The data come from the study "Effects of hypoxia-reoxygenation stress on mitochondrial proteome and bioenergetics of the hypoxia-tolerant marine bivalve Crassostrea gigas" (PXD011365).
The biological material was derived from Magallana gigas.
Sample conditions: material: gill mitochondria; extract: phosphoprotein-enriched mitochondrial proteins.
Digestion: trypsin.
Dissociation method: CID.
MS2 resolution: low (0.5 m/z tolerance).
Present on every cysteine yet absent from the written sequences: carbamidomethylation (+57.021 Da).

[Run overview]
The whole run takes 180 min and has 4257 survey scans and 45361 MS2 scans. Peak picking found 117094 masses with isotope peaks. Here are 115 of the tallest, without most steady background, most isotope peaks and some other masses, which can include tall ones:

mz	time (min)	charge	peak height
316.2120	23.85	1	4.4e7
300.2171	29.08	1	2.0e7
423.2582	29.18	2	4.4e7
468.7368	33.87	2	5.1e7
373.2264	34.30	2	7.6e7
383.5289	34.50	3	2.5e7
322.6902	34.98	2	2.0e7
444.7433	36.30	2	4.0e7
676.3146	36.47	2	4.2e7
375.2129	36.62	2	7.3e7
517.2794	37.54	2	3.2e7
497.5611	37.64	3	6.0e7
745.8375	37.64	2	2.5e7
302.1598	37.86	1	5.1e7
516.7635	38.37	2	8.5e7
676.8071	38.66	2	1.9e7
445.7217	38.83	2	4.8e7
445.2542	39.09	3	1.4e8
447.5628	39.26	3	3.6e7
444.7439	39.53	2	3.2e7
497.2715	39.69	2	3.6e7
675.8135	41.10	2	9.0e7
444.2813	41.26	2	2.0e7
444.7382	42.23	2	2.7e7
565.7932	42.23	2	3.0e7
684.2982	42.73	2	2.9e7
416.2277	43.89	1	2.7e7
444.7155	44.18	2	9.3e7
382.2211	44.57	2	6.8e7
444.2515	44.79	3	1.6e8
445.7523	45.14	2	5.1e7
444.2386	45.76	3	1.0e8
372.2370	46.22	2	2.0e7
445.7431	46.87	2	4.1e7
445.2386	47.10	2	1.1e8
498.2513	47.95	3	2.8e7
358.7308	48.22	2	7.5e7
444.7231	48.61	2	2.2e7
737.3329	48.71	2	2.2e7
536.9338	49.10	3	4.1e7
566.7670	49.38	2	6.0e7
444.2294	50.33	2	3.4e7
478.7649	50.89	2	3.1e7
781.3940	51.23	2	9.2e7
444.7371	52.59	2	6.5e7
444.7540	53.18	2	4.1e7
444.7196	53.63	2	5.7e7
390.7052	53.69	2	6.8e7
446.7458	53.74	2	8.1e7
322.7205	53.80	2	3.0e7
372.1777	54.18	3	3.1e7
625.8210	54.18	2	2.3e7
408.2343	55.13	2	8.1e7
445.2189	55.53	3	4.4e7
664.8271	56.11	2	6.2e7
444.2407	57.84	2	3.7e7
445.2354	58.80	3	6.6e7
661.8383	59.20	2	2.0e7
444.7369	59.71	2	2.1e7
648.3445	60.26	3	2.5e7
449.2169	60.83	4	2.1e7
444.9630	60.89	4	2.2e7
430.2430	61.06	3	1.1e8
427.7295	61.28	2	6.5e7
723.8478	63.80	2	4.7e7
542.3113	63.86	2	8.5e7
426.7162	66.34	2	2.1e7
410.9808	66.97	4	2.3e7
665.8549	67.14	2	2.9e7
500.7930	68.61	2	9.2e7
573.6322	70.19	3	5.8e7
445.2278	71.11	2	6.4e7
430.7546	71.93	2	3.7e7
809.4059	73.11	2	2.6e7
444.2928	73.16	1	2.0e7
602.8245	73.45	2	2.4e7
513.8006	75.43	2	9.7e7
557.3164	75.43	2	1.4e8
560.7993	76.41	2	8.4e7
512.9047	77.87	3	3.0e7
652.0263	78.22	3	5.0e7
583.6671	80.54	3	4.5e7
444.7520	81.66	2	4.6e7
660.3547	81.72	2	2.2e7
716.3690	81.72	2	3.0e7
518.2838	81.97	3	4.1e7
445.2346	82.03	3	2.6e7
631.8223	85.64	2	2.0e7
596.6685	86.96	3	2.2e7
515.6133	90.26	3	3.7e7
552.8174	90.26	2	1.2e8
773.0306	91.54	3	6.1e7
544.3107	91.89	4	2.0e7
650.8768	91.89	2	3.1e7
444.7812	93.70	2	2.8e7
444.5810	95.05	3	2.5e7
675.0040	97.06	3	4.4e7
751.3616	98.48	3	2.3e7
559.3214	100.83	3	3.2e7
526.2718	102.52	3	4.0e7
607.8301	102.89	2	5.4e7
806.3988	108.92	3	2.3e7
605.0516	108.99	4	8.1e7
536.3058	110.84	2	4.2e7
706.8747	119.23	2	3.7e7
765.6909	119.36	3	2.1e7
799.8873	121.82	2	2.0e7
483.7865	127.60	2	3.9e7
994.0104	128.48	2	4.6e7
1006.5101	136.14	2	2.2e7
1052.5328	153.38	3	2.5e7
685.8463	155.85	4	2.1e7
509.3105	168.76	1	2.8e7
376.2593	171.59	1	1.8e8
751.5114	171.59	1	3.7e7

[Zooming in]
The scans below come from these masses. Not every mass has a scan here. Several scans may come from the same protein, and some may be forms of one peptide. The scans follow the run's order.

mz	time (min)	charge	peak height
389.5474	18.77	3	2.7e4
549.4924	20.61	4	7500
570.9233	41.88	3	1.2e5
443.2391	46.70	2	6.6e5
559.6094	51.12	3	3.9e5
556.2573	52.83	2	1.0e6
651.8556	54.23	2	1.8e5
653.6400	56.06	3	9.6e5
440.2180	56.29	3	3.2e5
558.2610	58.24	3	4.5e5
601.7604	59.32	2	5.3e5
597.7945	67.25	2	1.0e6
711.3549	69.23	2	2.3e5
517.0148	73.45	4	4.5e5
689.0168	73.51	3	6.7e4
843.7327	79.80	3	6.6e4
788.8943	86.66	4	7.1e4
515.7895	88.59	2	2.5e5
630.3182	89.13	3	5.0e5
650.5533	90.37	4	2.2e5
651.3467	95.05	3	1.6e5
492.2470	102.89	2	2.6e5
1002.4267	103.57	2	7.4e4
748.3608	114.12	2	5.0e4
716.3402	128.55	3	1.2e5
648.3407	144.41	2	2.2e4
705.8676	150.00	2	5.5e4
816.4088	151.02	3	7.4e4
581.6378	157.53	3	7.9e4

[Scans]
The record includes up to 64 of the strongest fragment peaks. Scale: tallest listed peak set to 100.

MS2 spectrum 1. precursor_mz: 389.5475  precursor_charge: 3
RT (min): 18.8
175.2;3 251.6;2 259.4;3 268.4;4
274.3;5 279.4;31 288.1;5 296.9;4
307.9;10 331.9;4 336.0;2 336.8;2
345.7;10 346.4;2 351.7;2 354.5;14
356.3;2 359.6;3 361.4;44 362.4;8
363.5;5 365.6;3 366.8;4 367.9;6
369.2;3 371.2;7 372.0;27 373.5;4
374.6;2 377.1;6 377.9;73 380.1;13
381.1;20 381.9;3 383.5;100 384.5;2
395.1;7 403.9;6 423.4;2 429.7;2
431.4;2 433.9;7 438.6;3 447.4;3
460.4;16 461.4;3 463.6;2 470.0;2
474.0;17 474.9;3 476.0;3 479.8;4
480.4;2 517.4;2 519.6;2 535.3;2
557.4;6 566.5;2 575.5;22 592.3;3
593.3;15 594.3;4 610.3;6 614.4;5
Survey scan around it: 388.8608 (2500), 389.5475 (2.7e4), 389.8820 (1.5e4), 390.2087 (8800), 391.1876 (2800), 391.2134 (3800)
Call: QLHSSGPVSVR
Match probability: 99%
Ion assignments: y1 +R (175.2) | y2 +V (274.3) | y3 +S (361.4) | y4 +V (460.4) | y5 +P (557.4) | y5^2 (279.4) | y6 +G (614.4) | y6^2 (307.9) | b6 (610.3) | b7^2 +P (354.5) | b6-NH3 (593.3) | b7-NH3^2 or b7-H2O^2 (345.7) | p-H2O^3 (383.5) | y3+i (362.4) | y4+i (461.4) | b6-NH3+i (594.3)

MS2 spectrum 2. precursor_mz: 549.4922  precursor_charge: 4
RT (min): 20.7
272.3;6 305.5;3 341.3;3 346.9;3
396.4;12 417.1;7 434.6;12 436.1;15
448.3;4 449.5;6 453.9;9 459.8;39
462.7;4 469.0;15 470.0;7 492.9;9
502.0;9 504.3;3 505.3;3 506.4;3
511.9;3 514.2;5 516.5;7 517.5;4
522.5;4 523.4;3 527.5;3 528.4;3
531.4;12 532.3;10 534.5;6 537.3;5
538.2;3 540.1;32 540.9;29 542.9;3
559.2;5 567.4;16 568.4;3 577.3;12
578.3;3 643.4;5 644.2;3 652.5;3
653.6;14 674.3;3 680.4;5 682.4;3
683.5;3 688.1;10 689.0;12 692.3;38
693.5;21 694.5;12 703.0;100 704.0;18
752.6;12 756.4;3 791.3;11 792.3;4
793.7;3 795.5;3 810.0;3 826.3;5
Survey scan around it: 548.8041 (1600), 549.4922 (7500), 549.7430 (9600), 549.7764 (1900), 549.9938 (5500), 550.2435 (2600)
Call: LKHDDSDNAHDGVVDEKADD
Match probability: 99%
Ion assignments: y4 (448.3) | y5 +E (577.3) | y6 +D (692.3) | y7 +V (791.3) | y7^2 (396.4) | b10^2 (567.4) | b12^2 +DG (653.6) | b12^3 (436.1) | b13^2 +V (703.0) | b13^3 (469.0) | b14^2 +V (752.6) | b14^3 (502.0) | b19^3 (688.1) | y5+i (578.3) | y6+i (693.5) | y7+i (792.3)

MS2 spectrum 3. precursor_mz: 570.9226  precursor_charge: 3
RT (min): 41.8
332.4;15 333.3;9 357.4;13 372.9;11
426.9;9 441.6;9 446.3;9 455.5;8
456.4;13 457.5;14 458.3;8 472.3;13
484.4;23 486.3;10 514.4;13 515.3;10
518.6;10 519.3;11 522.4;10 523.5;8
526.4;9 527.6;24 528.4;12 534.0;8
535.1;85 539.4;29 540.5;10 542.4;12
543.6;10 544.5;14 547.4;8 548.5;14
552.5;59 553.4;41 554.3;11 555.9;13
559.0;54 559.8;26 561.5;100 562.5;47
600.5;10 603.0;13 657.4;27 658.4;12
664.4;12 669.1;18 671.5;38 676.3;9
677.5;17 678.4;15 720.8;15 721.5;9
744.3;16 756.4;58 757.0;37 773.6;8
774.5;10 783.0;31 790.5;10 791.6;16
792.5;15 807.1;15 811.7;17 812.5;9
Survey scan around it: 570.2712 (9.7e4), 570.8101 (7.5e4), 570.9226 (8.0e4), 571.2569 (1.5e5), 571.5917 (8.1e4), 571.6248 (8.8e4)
Call: GANLHDEDDSGQDPLK
Match probability: 99%
Ion assignments: y3 +PLK (357.4) | y4 +D (472.3) | y5 +Q (600.5) | y6 +G (657.4) | y7 +S (744.3) | y10^2 +EDD (552.5) | b8^2 (426.9) | b15^2 (783.0) | y6+i (658.4)

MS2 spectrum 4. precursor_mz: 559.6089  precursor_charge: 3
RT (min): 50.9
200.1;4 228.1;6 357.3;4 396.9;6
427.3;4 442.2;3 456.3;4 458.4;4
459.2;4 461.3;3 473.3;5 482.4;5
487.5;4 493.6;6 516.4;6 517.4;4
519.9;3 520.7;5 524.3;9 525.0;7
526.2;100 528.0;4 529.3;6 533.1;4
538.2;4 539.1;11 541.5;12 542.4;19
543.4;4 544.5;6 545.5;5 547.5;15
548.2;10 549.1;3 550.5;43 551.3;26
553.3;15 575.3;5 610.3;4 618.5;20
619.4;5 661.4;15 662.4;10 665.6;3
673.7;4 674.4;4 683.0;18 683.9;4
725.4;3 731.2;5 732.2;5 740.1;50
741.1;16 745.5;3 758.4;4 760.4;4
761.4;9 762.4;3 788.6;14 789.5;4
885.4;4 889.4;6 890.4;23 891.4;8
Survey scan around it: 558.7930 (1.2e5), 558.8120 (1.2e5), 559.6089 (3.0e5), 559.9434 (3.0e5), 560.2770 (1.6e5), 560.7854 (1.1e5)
Call: TPNESVQEMGKEVTK
Match probability: 99%
Ion assignments: y6 (661.4) | y7^2 +M (396.9) | y8^2 +E (461.3) | y11^2 +SVQ (618.5) | y12^2 +E (683.0) | y13^2 +N (740.1) | y14^2 +P (788.6) | y14^3 (526.2) | b4 (442.2) | b5 +S (529.3) | b8 +VQE (885.4)

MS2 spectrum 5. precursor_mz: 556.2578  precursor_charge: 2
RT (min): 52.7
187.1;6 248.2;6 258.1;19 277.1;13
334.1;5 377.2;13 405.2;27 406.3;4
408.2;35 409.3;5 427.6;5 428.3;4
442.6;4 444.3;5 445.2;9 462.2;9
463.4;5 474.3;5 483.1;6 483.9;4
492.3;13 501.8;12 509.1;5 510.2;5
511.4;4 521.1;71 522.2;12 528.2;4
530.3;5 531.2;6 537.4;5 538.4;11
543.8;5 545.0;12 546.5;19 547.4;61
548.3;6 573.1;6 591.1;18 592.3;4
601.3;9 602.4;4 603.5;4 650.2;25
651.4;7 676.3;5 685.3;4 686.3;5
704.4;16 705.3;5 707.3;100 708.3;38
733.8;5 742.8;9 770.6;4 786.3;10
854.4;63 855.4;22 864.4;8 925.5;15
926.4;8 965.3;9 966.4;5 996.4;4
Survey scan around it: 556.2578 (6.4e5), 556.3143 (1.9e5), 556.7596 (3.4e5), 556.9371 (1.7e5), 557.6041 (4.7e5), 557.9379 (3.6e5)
Call: AGEFGEICTK
Match probability: 99%
Ion assignments: y2 +TK (248.2) | y3 +C (408.2) | y5 +EI (650.2) | y6 +G (707.3) | y7 +F (854.4) | y8^2 +E (492.3) | b3 +AGE (258.1) | b4 +F (405.2) | b5 +G (462.2) | b6 +E (591.1) | b7 +I (704.4) | b8 +C (864.4) | b9 +T (965.3) | b5-H2O (444.3) | b6-H2O (573.1) | b7-H2O (686.3) | a4 (377.2) | a7 (676.3) | y4 or y9^2 (521.1) | p-H2O^2 (547.4) | b4+i (406.3) | y3+i (409.3) | b6+i (592.3) | y5+i (651.4) | b7+i (705.3) | y6+i (708.3) | y7+i (855.4)

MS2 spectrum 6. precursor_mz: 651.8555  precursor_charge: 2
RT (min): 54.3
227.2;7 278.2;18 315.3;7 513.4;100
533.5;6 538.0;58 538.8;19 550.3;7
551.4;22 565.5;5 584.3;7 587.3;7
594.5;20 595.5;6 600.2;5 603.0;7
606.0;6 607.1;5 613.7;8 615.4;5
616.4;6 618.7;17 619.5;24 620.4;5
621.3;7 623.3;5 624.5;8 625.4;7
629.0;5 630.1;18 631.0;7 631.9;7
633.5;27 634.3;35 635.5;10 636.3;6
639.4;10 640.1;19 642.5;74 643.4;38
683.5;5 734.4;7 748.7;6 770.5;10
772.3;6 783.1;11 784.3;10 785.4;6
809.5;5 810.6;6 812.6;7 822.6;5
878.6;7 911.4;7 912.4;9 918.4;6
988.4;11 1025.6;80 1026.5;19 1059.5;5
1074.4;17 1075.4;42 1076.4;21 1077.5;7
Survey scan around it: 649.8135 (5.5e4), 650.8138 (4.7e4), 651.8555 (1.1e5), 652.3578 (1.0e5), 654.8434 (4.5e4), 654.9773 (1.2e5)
Call: YNPSASVVVAAPK
Match probability: 98%
Ion assignments: y3 +APK (315.3) | y6 +VVA (584.3) | y7 +V (683.5) | y8 +S (770.5) | y11 +PSA (1025.6) | y11^2 (513.4) | b2 +YN (278.2) | b10 (988.4) | b11 +A (1059.5) | y2-NH3 (227.2) | p-H2O^2 (642.5) | y11+i (1026.5)

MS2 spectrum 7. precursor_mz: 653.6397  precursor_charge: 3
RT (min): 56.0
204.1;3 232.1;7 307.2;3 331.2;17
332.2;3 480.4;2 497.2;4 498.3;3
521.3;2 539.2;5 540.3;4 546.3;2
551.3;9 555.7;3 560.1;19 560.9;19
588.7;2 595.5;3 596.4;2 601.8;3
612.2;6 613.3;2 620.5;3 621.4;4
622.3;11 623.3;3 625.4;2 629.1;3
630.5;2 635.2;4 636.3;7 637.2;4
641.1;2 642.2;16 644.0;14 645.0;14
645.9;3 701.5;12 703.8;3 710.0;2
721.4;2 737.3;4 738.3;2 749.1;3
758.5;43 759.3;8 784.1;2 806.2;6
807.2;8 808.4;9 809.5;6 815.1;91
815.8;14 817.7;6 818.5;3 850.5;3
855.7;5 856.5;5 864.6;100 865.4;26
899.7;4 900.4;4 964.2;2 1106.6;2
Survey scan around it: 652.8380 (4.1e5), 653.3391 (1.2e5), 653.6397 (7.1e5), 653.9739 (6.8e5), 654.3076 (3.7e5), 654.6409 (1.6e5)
Call: CAVLNAQTHNLDSVECK
Match probability: 99%
Ion assignments: y2 +CK (307.2) | y5 +SVE (622.3) | y6 +D (737.3) | y7 +L (850.5) | y9^2 +HN (551.3) | y10^2 +T (601.8) | y12^2 +AQ (701.5) | y13^2 +N (758.5) | y14^2 +L (815.1) | y15^2 +V (864.6) | b2 +CA (232.1) | b3 +V (331.2) | a2 (204.1) | y5+i (623.3) | y6+i (738.3)

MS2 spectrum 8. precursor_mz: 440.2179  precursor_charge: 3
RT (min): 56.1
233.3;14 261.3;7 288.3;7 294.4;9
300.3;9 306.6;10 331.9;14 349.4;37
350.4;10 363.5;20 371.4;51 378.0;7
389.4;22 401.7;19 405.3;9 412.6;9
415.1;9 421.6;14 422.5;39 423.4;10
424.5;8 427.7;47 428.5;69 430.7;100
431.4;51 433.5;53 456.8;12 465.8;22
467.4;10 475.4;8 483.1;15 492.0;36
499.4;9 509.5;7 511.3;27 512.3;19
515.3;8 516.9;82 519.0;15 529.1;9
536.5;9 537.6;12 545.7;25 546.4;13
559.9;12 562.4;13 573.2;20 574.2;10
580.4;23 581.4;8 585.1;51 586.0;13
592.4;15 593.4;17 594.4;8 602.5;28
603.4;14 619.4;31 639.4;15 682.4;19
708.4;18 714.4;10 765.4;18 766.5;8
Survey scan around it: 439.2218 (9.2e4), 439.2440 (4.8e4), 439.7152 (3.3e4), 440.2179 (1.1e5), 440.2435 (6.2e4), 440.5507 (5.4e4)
Call: unassigned

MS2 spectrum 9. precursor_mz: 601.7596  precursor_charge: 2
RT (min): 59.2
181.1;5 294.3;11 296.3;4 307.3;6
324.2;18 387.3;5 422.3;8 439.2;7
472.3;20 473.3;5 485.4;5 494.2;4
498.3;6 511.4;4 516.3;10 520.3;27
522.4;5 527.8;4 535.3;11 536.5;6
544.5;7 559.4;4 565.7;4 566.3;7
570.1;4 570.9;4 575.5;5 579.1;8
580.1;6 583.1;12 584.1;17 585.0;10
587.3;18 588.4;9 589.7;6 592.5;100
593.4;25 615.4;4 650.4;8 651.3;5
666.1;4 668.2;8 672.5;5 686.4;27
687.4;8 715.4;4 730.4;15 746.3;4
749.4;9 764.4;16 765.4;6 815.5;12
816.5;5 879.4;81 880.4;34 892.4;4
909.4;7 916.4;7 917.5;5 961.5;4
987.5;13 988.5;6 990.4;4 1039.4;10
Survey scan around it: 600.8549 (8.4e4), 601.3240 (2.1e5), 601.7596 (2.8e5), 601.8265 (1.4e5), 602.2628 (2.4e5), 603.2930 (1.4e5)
Call: YCDNDLQFK
Match probability: 99%
Ion assignments: y2 +FK (294.3) | y3 +Q (422.3) | y4 +L (535.3) | y6 +ND (764.4) | y7 +D (879.4) | y8^2 +C (520.3) | b2 +YC (324.2) | b3 +D (439.2) | b5 +ND (668.2) | b7 +LQ (909.4) | b7-NH3 (892.4) | y8 or b8-NH3 (1039.4) | p-H2O^2 (592.5) | y6+i (765.4) | y7+i (880.4)

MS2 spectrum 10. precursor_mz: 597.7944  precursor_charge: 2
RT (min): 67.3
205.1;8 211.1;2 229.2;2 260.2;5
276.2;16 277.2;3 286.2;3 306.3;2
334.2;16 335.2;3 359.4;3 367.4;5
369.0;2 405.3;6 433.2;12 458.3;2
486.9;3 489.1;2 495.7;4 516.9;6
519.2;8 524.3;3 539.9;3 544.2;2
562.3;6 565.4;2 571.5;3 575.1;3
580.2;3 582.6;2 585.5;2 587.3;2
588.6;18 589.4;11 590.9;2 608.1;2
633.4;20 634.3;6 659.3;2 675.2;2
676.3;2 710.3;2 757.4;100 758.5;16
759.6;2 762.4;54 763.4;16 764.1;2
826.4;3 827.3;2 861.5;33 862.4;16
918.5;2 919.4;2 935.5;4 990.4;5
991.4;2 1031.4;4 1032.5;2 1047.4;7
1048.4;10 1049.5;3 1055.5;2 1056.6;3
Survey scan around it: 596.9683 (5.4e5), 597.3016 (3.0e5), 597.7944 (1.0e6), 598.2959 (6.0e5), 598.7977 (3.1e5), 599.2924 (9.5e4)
Call: FGEVENCVLK
Match probability: 99%
Ion assignments: y2 +LK (260.2) | y3 +V (359.4) | y4 +C (519.2) | y5 +N (633.4) | y6 +E (762.4) | y7 +V (861.5) | y8 +E (990.4) | y9^2 +G (524.3) | b2 +FG (205.1) | b3 +E (334.2) | b4 +V (433.2) | b5 +E (562.3) | b6 +N (676.3) | b8 +CV (935.5) | b9 +L (1048.4) | b5-H2O (544.2) | b6-NH3 (659.3) | b8-NH3 (918.5) | b9-NH3 (1031.4) | p-H2O^2 (588.6) | y5+i (634.3) | y6+i (763.4) | y7+i (862.4) | b8-NH3+i (919.4) | y8+i (991.4) | b9-NH3+i (1032.5) | b9+i (1049.5)

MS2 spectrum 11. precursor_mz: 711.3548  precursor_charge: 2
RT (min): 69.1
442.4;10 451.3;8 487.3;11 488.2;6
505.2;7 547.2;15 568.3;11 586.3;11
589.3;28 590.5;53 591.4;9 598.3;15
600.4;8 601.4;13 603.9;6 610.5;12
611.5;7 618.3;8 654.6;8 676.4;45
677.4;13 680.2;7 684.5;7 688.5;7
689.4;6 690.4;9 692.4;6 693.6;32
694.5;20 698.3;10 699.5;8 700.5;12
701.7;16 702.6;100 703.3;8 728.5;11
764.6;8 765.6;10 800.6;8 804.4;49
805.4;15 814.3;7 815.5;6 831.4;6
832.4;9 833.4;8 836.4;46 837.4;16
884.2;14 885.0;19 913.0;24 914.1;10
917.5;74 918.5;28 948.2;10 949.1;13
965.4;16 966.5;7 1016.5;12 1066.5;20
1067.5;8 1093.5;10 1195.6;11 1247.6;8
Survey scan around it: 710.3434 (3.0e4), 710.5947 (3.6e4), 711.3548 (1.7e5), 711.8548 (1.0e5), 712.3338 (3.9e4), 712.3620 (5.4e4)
Call: FGNSVLSQGEIDR
Match probability: 90%
Ion assignments: y5 (589.3) | y7 +SQ (804.4) | y8 +L (917.5) | y9 +V (1016.5) | b5 (505.2) | b6 +L (618.3) | b12 (1247.6) | b5-H2O (487.3) | b6-NH3 (601.4) | b7-NH3 (688.5) | b6-H2O or y11-H2O^2 (600.4) | p-H2O^2 (702.6) | y7+i (805.4) | y8+i (918.5)

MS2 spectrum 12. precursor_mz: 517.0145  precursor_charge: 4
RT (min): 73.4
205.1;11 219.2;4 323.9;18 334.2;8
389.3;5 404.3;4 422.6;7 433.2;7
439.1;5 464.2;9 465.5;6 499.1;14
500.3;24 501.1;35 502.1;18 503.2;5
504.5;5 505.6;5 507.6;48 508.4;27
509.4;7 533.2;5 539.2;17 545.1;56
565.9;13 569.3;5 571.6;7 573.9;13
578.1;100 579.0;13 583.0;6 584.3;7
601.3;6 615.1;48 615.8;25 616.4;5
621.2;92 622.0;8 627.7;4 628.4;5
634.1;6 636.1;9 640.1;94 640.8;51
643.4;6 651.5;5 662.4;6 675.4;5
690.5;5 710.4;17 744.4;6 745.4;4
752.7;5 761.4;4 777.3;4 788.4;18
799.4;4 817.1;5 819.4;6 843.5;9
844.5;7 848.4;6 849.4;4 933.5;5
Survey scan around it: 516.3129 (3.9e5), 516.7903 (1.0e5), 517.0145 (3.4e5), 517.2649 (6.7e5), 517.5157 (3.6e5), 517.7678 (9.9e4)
Compared with scan 10, this peptide measures about 870.45 Da heavier. Shared peaks include scan 10's b2, b3 and b4.
Call: FGEVENCVLKQDLETKR
Match probability: 99%
Ion assignments: y3 +TKR (404.3) | y4 +E (533.2) | y5^2 +L (323.9) | y6 +D (761.4) | y9^2 +LKQ (565.9) | y10^2 +V (615.8) | y11^3 +C (464.2) | y13^2 +EN (817.1) | y13^3 (545.1) | y14^3 +V (578.1) | y15^3 +E (621.2) | y16^3 +G (640.1) | b2 +FG (205.1) | b3 +E (334.2) | b4 +V (433.2) | b12^2 (710.4) | y5-H2O (628.4) | y8-H2O^2 (500.3)

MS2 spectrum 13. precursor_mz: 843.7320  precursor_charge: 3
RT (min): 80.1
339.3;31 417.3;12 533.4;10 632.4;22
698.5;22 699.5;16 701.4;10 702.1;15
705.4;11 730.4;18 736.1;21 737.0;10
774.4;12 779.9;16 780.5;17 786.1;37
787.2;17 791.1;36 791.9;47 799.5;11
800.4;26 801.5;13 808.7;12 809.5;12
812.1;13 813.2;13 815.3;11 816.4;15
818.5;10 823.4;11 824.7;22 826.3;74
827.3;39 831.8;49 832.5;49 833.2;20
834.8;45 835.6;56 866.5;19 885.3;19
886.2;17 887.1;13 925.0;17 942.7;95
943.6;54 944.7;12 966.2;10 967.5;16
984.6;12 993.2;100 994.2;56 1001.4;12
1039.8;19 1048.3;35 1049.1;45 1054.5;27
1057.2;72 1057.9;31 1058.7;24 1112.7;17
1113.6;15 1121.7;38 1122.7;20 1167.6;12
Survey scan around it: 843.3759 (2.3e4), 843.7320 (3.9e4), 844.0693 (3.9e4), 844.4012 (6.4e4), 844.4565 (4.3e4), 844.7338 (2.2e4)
Call: not identified

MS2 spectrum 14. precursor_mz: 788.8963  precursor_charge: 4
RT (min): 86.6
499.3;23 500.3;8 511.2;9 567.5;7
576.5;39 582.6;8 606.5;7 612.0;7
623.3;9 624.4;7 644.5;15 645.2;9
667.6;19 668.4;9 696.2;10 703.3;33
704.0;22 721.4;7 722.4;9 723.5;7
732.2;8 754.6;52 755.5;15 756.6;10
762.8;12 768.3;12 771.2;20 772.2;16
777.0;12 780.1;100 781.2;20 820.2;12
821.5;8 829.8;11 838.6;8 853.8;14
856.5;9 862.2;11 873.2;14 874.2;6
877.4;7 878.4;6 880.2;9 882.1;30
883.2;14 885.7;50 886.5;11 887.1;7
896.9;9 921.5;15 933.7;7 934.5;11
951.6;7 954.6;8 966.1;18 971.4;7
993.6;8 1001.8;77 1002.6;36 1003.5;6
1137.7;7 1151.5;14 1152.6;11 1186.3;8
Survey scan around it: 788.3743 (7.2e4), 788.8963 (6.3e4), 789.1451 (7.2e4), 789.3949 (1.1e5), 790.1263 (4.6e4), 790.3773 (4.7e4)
Call: REDQLAHLNMDLAPASPAAPGSENPAPVQR
Match probability: 90%
Ion assignments: y4 (499.3) | y11 (1151.5) | y11^2 (576.5) | y12^2 +A (612.0) | b13^2 (754.6) | b15^2 +PA (838.6) | b16^2 +S (882.1) | b18^2 +PA (966.1) | b19^2 +A (1001.8) | b26^3 (885.7) | b4-H2O (511.2) | b6-NH3 or y14^2 (696.2) | y4+i (500.3) | y11+i (1152.6)

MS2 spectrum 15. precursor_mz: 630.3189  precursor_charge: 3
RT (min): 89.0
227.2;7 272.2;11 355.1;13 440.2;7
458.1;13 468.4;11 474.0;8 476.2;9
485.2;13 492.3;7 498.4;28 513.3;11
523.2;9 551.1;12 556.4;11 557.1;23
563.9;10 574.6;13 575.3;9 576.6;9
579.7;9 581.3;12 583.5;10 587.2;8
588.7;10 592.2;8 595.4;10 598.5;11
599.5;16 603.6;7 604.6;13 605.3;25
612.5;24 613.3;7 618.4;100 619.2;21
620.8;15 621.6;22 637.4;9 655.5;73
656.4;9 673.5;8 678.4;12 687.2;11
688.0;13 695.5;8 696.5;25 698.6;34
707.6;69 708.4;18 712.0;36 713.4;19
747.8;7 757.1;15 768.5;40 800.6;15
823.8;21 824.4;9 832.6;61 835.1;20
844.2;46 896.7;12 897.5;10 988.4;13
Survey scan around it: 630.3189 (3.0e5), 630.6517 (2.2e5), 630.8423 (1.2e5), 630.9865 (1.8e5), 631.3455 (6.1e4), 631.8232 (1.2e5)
Call: SDSSVFTSHDLNTPIIR
Match probability: 99%
Ion assignments: y4 (498.4) | y5 +T (599.5) | y6 +N (713.4) | y10^2 (583.5) | y12^2 +FT (707.6) | y13^2 +V (757.1) | y14^2 +S (800.6) | y15^2 +S (844.2) | b5 (476.2) | b11^2 (588.7) | y6-H2O (695.5) | y12-H2O^2 (698.6) | b3-H2O (272.2) | b6-H2O (605.3) | b13^2 or y6-NH3 (696.5)

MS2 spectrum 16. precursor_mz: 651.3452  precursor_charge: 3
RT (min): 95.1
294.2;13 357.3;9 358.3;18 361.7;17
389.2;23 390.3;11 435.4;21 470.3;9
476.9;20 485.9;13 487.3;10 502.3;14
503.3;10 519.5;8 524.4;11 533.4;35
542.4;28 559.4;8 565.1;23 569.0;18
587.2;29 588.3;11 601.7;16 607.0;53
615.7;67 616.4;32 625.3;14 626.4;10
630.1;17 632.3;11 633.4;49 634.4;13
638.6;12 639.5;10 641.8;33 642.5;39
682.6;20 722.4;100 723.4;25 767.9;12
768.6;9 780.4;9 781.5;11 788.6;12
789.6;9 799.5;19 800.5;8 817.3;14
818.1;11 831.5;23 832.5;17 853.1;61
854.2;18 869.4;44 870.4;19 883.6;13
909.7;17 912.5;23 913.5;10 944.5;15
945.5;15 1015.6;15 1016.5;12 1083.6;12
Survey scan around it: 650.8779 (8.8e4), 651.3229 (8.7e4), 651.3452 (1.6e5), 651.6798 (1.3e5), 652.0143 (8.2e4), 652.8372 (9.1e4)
Call: IGDRPGTSVSIFPSSIYR
Match probability: 90%
Ion assignments: y5 (625.3) | y6 +P (722.4) | y7 +F (869.4) | y7^2 (435.4) | b9 (883.6) | b10^2 +S (485.9) | b11 +I (1083.6) | b11^2 (542.4) | b12^2 +F (615.7) | b11-H2O^2 (533.4) | b12-H2O^2 (607.0) | y6+i (723.4) | y7+i (870.4)

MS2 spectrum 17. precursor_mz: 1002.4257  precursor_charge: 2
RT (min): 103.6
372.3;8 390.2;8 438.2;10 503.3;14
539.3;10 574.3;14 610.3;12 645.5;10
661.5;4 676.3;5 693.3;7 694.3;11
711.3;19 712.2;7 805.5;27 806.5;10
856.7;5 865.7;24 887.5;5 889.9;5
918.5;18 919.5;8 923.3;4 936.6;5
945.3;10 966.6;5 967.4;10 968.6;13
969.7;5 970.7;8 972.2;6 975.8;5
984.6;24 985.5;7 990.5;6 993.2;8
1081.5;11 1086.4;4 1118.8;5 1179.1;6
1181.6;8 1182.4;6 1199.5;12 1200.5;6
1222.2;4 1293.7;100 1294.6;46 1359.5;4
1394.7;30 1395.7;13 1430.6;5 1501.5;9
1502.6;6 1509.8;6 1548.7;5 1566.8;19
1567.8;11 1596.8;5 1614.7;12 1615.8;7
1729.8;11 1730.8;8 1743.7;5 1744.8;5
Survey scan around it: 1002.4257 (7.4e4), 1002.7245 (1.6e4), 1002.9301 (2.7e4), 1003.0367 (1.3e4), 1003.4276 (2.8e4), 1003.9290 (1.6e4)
Call: NCYGDTPDYLCAAIENK
Match probability: 99%
Ion assignments: y3 +ENK (390.2) | y4 +I (503.3) | y5 +A (574.3) | y6 +A (645.5) | y7 +C (805.5) | y8 +L (918.5) | y9 +Y (1081.5) | y11 +PD (1293.7) | y12 +T (1394.7) | y13 +D (1509.8) | y14 +G (1566.8) | y15 +Y (1729.8) | y15^2 (865.7) | b3 +NCY (438.2) | b5 +GD (610.3) | b6 +T (711.3) | b8 +PD (923.3) | b9 +Y (1086.4) | b10 +L (1199.5) | b11 +C (1359.5) | b12 +A (1430.6) | b13 +A (1501.5) | b14 +I (1614.7) | b15 +E (1743.7) | y3-H2O (372.3) | y14-H2O (1548.7) | y16-H2O^2 (936.6) | b6-H2O (693.3) | b6-NH3 (694.3) | b10-H2O (1181.6) | b14-H2O (1596.8) | b6+i (712.2) | y7+i (806.5) | y8+i (919.5) | b10+i (1200.5) | y11+i (1294.6) | y12+i (1395.7) | b13+i (1502.6) | y14+i (1567.8) | b14+i (1615.8) | y15+i (1730.8) | b15+i (1744.8)

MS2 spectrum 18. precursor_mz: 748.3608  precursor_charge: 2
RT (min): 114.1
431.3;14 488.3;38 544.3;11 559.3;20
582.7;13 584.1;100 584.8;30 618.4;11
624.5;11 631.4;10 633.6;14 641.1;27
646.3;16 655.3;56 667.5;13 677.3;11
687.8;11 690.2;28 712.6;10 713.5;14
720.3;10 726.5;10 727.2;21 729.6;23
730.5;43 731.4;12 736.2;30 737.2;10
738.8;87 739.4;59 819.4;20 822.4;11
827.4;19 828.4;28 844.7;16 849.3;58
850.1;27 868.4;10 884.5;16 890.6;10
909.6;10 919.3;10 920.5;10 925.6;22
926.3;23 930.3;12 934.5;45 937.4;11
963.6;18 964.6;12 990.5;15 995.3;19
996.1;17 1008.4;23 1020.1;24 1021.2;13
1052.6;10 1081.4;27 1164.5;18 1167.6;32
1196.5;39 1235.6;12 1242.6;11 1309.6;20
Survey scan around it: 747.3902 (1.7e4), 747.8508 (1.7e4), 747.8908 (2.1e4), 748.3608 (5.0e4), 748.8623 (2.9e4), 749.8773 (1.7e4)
Call: SVIDFDEMAGGLNK
Match probability: 99%
Ion assignments: y4 (431.3) | y5 +G (488.3) | y6 +A (559.3) | y7 +M (690.2) | y8 +E (819.4) | y9 +D (934.5) | y10 +F (1081.4) | y11 +D (1196.5) | y12 +I (1309.6) | y12^2 (655.3) | b6 (677.3) | b8 +EM (937.4) | b9 +A (1008.4) | b12 +GGL (1235.6) | b5-H2O (544.3) | b8-H2O (919.3) | b9-H2O (990.5) | p-H2O^2 (739.4)

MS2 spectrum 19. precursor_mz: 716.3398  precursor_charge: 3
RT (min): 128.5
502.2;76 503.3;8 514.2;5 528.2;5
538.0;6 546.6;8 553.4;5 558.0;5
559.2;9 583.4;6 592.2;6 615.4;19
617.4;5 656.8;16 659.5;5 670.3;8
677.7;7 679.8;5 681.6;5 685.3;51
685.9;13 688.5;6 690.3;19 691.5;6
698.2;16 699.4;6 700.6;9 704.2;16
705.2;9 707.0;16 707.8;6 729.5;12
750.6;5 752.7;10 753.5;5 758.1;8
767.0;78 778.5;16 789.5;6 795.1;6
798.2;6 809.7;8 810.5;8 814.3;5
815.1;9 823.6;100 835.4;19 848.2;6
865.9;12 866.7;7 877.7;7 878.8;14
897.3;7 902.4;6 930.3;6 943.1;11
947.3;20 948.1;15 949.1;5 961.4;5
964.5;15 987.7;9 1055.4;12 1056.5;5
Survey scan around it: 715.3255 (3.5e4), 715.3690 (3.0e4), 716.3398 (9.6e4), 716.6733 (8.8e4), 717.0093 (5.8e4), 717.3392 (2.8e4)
Call: DFEDALHQVQEGYIPETR
Match probability: 99%
Ion assignments: y4 (502.2) | y5 +I (615.4) | y6 +Y (778.5) | y7 +G (835.4) | y8 +E (964.5) | y16^2 (943.1) | b9 (1055.4) | b10^2 +Q (592.2) | b11^2 +E (656.8) | b12^2 +G (685.3) | b13^2 +Y (767.0) | b14^2 +I (823.6) | b13-H2O^2 (758.1) | y4+i (503.3) | b9+i (1056.5)

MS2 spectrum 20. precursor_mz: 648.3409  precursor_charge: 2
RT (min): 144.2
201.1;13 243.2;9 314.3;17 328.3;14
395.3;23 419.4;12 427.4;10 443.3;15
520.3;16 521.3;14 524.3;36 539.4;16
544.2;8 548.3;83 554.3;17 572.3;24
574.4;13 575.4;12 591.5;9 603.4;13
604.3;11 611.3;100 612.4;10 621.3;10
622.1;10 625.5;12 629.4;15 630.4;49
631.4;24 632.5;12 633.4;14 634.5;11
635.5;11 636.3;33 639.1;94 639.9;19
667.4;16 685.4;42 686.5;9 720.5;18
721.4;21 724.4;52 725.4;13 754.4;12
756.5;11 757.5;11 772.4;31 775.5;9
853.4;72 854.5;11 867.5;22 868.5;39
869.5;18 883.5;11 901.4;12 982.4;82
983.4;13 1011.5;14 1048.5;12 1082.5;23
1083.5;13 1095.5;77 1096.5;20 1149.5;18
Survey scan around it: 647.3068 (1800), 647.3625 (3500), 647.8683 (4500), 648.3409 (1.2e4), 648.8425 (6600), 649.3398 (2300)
Call: SLLEELSEFTK
Match probability: 99%
Ion assignments: y3 +FTK (395.3) | y4 +E (524.3) | y5 +S (611.3) | y6 +L (724.4) | y7 +E (853.4) | y7^2 (427.4) | y8 +E (982.4) | y9 +L (1095.5) | y9^2 (548.3) | b2 +SL (201.1) | b3 +L (314.3) | b4 +E (443.3) | b5 +E (572.3) | b6 +L (685.4) | b7 +S (772.4) | b8 +E (901.4) | b9 +F (1048.5) | b10 +T (1149.5) | b5-H2O (554.3) | b6-H2O (667.4) | b7-H2O (754.4) | b8-H2O (883.5) | a5 (544.2) | p-H2O^2 (639.1) | y5+i (612.4) | b6+i (686.5) | y6+i (725.4) | y7+i (854.5) | y8+i (983.4) | y9+i (1096.5)

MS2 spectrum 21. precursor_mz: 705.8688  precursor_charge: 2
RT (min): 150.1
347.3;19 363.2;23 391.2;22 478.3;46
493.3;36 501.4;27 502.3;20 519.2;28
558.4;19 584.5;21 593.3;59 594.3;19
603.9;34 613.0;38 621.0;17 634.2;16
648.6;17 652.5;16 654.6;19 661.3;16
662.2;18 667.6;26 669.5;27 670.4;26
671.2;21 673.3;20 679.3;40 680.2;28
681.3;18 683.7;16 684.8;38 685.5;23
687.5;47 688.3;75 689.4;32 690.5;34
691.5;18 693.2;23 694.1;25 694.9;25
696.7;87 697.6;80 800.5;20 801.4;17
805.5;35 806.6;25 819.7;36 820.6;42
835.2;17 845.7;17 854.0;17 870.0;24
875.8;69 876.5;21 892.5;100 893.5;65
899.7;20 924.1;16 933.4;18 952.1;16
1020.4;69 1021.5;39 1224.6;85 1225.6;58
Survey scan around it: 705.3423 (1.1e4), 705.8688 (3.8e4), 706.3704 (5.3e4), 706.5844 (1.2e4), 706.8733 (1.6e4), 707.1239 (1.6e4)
Call: SVGFQSVLDMLSK
Match probability: 99%
Ion assignments: y3 +LSK (347.3) | y4 +M (478.3) | y5 +D (593.3) | y7 +VL (805.5) | y8 +S (892.5) | y9 +Q (1020.4) | y10^2 +F (584.5) | y11 +G (1224.6) | y11^2 (613.0) | b4 (391.2) | b5 +Q (519.2) | b9 (933.4) | b8-H2O (800.5) | a4 (363.2) | p-H2O^2 (696.7) | y5+i (594.3) | y8+i (893.5) | y9+i (1021.5) | y11+i (1225.6)

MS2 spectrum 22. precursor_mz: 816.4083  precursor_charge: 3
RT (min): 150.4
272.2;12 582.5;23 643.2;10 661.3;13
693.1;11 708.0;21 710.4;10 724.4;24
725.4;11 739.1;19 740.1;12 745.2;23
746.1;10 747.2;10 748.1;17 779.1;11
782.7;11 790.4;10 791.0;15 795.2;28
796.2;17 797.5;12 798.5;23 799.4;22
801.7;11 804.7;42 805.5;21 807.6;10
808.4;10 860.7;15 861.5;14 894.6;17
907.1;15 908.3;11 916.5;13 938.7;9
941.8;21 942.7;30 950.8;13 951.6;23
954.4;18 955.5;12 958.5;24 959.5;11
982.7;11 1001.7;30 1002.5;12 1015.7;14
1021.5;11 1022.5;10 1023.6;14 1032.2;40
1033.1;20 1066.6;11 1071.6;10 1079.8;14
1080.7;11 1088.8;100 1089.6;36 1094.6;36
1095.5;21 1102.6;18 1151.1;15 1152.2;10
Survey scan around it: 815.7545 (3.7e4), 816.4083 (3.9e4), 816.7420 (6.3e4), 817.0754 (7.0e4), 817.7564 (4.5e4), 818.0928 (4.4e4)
Call: LQEIIEEVENSPEYNQFLPR
Match probability: 90%
Ion assignments: y2 +PR (272.2) | y8 (1066.6) | y9^2 +P (582.5) | y16^2 (982.7) | b8 (954.4) | b11^2 +ENS (643.2) | b15^2 (894.6) | b16^2 +Q (958.5) | b17^2 +F (1032.2) | b18^2 +L (1088.8) | y18-H2O^2 (1094.6) | b8+i (955.5)

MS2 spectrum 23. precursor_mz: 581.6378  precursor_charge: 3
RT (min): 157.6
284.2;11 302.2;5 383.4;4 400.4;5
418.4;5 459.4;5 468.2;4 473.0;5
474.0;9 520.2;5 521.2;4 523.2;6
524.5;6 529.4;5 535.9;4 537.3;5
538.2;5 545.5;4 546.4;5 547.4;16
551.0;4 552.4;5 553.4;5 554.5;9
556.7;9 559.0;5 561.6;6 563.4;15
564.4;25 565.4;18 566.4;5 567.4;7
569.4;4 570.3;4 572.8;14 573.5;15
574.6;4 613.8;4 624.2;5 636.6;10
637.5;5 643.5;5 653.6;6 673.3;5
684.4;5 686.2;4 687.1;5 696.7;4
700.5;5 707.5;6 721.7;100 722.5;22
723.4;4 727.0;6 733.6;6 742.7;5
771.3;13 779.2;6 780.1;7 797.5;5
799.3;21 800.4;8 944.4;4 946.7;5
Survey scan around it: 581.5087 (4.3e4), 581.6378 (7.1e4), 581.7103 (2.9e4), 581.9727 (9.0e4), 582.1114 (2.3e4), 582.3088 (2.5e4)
Call: DSVPVADIFYAFSALK
Match probability: 99%
Ion assignments: y4 (418.4) | y6 +AF (636.6) | y8 +FY (946.7) | y8^2 (474.0) | y13^2 (721.7) | y14^2 +V (771.3) | b3 +DSV (302.2) | b6 +PVA (569.4) | b7 +D (684.4) | b8 +I (797.5) | b9 +F (944.4) | b10^2 +Y (554.5) | y5-H2O (547.4) | b3-H2O (284.2) | y7 or b15^2 (799.3) | y6+i (637.5)

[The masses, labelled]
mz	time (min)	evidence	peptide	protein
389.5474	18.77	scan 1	QLHSSGPVSVR	Uncharacterized protein (K1R284)
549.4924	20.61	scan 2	LKHDDSDNAHDGVVDEKADD	Methenyltetrahydrofolate synthase domain-containing protein (K1QRL6)
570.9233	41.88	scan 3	GANLHDEDDSGQDPLK	Arf-GAP with coiled-coil, ANK repeat and PH domain-containing protein 2 (A0A8W8K8Y1)
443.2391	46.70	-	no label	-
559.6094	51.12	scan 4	TPNESVQEMGKEVTK	Methenyltetrahydrofolate synthase domain-containing protein (K1QRL6)
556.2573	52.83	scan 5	AGEFGEICTK	DZIP3-like HEPN domain-containing protein (A0A8W8JX10)
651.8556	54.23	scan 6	YNPSASVVVAAPK	HECT-type E3 ubiquitin transferase (A0A8W8LVG3)
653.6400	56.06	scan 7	CAVLNAQTHNLDSVECK	DZIP3-like HEPN domain-containing protein (A0A8W8JX10)
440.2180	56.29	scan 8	no label	-
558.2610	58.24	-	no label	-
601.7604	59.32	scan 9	YCDNDLQFK	DZIP3-like HEPN domain-containing protein (A0A8W8JX10)
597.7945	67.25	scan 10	FGEVENCVLK	Heterogeneous nuclear ribonucleoprotein A/B (K1PNI6)
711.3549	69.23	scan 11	FGNSVLSQGEIDR	DZIP3-like HEPN domain-containing protein (A0A8W8JX10)
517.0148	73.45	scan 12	FGEVENCVLKQDLETKR	Heterogeneous nuclear ribonucleoprotein A/B (K1PNI6)
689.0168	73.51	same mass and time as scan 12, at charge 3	FGEVENCVLKQDLETKR	Heterogeneous nuclear ribonucleoprotein A/B (K1PNI6)
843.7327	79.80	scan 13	no label	-
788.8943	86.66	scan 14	REDQLAHLNMDLAPASPAAPGSENPAPVQR	HECT-type E3 ubiquitin transferase (A0A8W8LVG3)
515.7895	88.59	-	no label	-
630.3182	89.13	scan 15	SDSSVFTSHDLNTPIIR	Latrophilin-3 (K1QYH8)
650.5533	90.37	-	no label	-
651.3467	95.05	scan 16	IGDRPGTSVSIFPSSIYR	DUF389 domain-containing protein (A0A8W8MS85)
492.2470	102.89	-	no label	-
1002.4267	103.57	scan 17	NCYGDTPDYLCAAIENK	DZIP3-like HEPN domain-containing protein (A0A8W8JX10)
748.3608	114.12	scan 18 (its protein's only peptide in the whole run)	SVIDFDEMAGGLNK	Signal recognition particle 54 kDa protein (K1S2S8) (rests on one peptide)
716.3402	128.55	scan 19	DFEDALHQVQEGYIPETR	DUF389 domain-containing protein (A0A8W8MS85)
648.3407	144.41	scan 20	SLLEELSEFTK	HECT-type E3 ubiquitin transferase (A0A8W8LVG3)
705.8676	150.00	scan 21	SVGFQSVLDMLSK	DZIP3-like HEPN domain-containing protein (A0A8W8JX10)
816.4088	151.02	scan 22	LQEIIEEVENSPEYNQFLPR	DUF389 domain-containing protein (A0A8W8MS85)
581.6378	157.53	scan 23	DSVPVADIFYAFSALK	Dolichyl-diphosphooligosaccharide--protein glycosyltransferase subunit 2 (K1QHM2)

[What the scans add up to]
- Scans 2 and 4: 2 peptides of Methenyltetrahydrofolate synthase domain-containing protein (CGI_10014726, K1QRL6, Magallana gigas). These scans cover residues 8-22 and 503-522 of its 522 residues.
- Scans 5, 7, 9, 11, 17 and 21: 6 peptides of DZIP3-like HEPN domain-containing protein (A0A8W8JX10, Magallana gigas). These scans cover residues 34-60, 69-85, 391-399, 529-541 and 616-628 of its 835 residues.
- Scans 6, 14 and 20: 3 peptides of HECT-type E3 ubiquitin transferase (A0A8W8LVG3, Magallana gigas). These scans cover residues 3680-3690, 3717-3729 and 3939-3968 of its 4407 residues.
- Scans 10 and 12: 2 peptides of Heterogeneous nuclear ribonucleoprotein A/B (CGI_10020922, K1PNI6, Magallana gigas). These scans cover residues 81-97 of its 475 residues.
- Scans 16, 19 and 22: 3 peptides of DUF389 domain-containing protein (A0A8W8MS85, Magallana gigas). These scans cover residues 391-408, 766-785 and 799-816 of its 933 residues.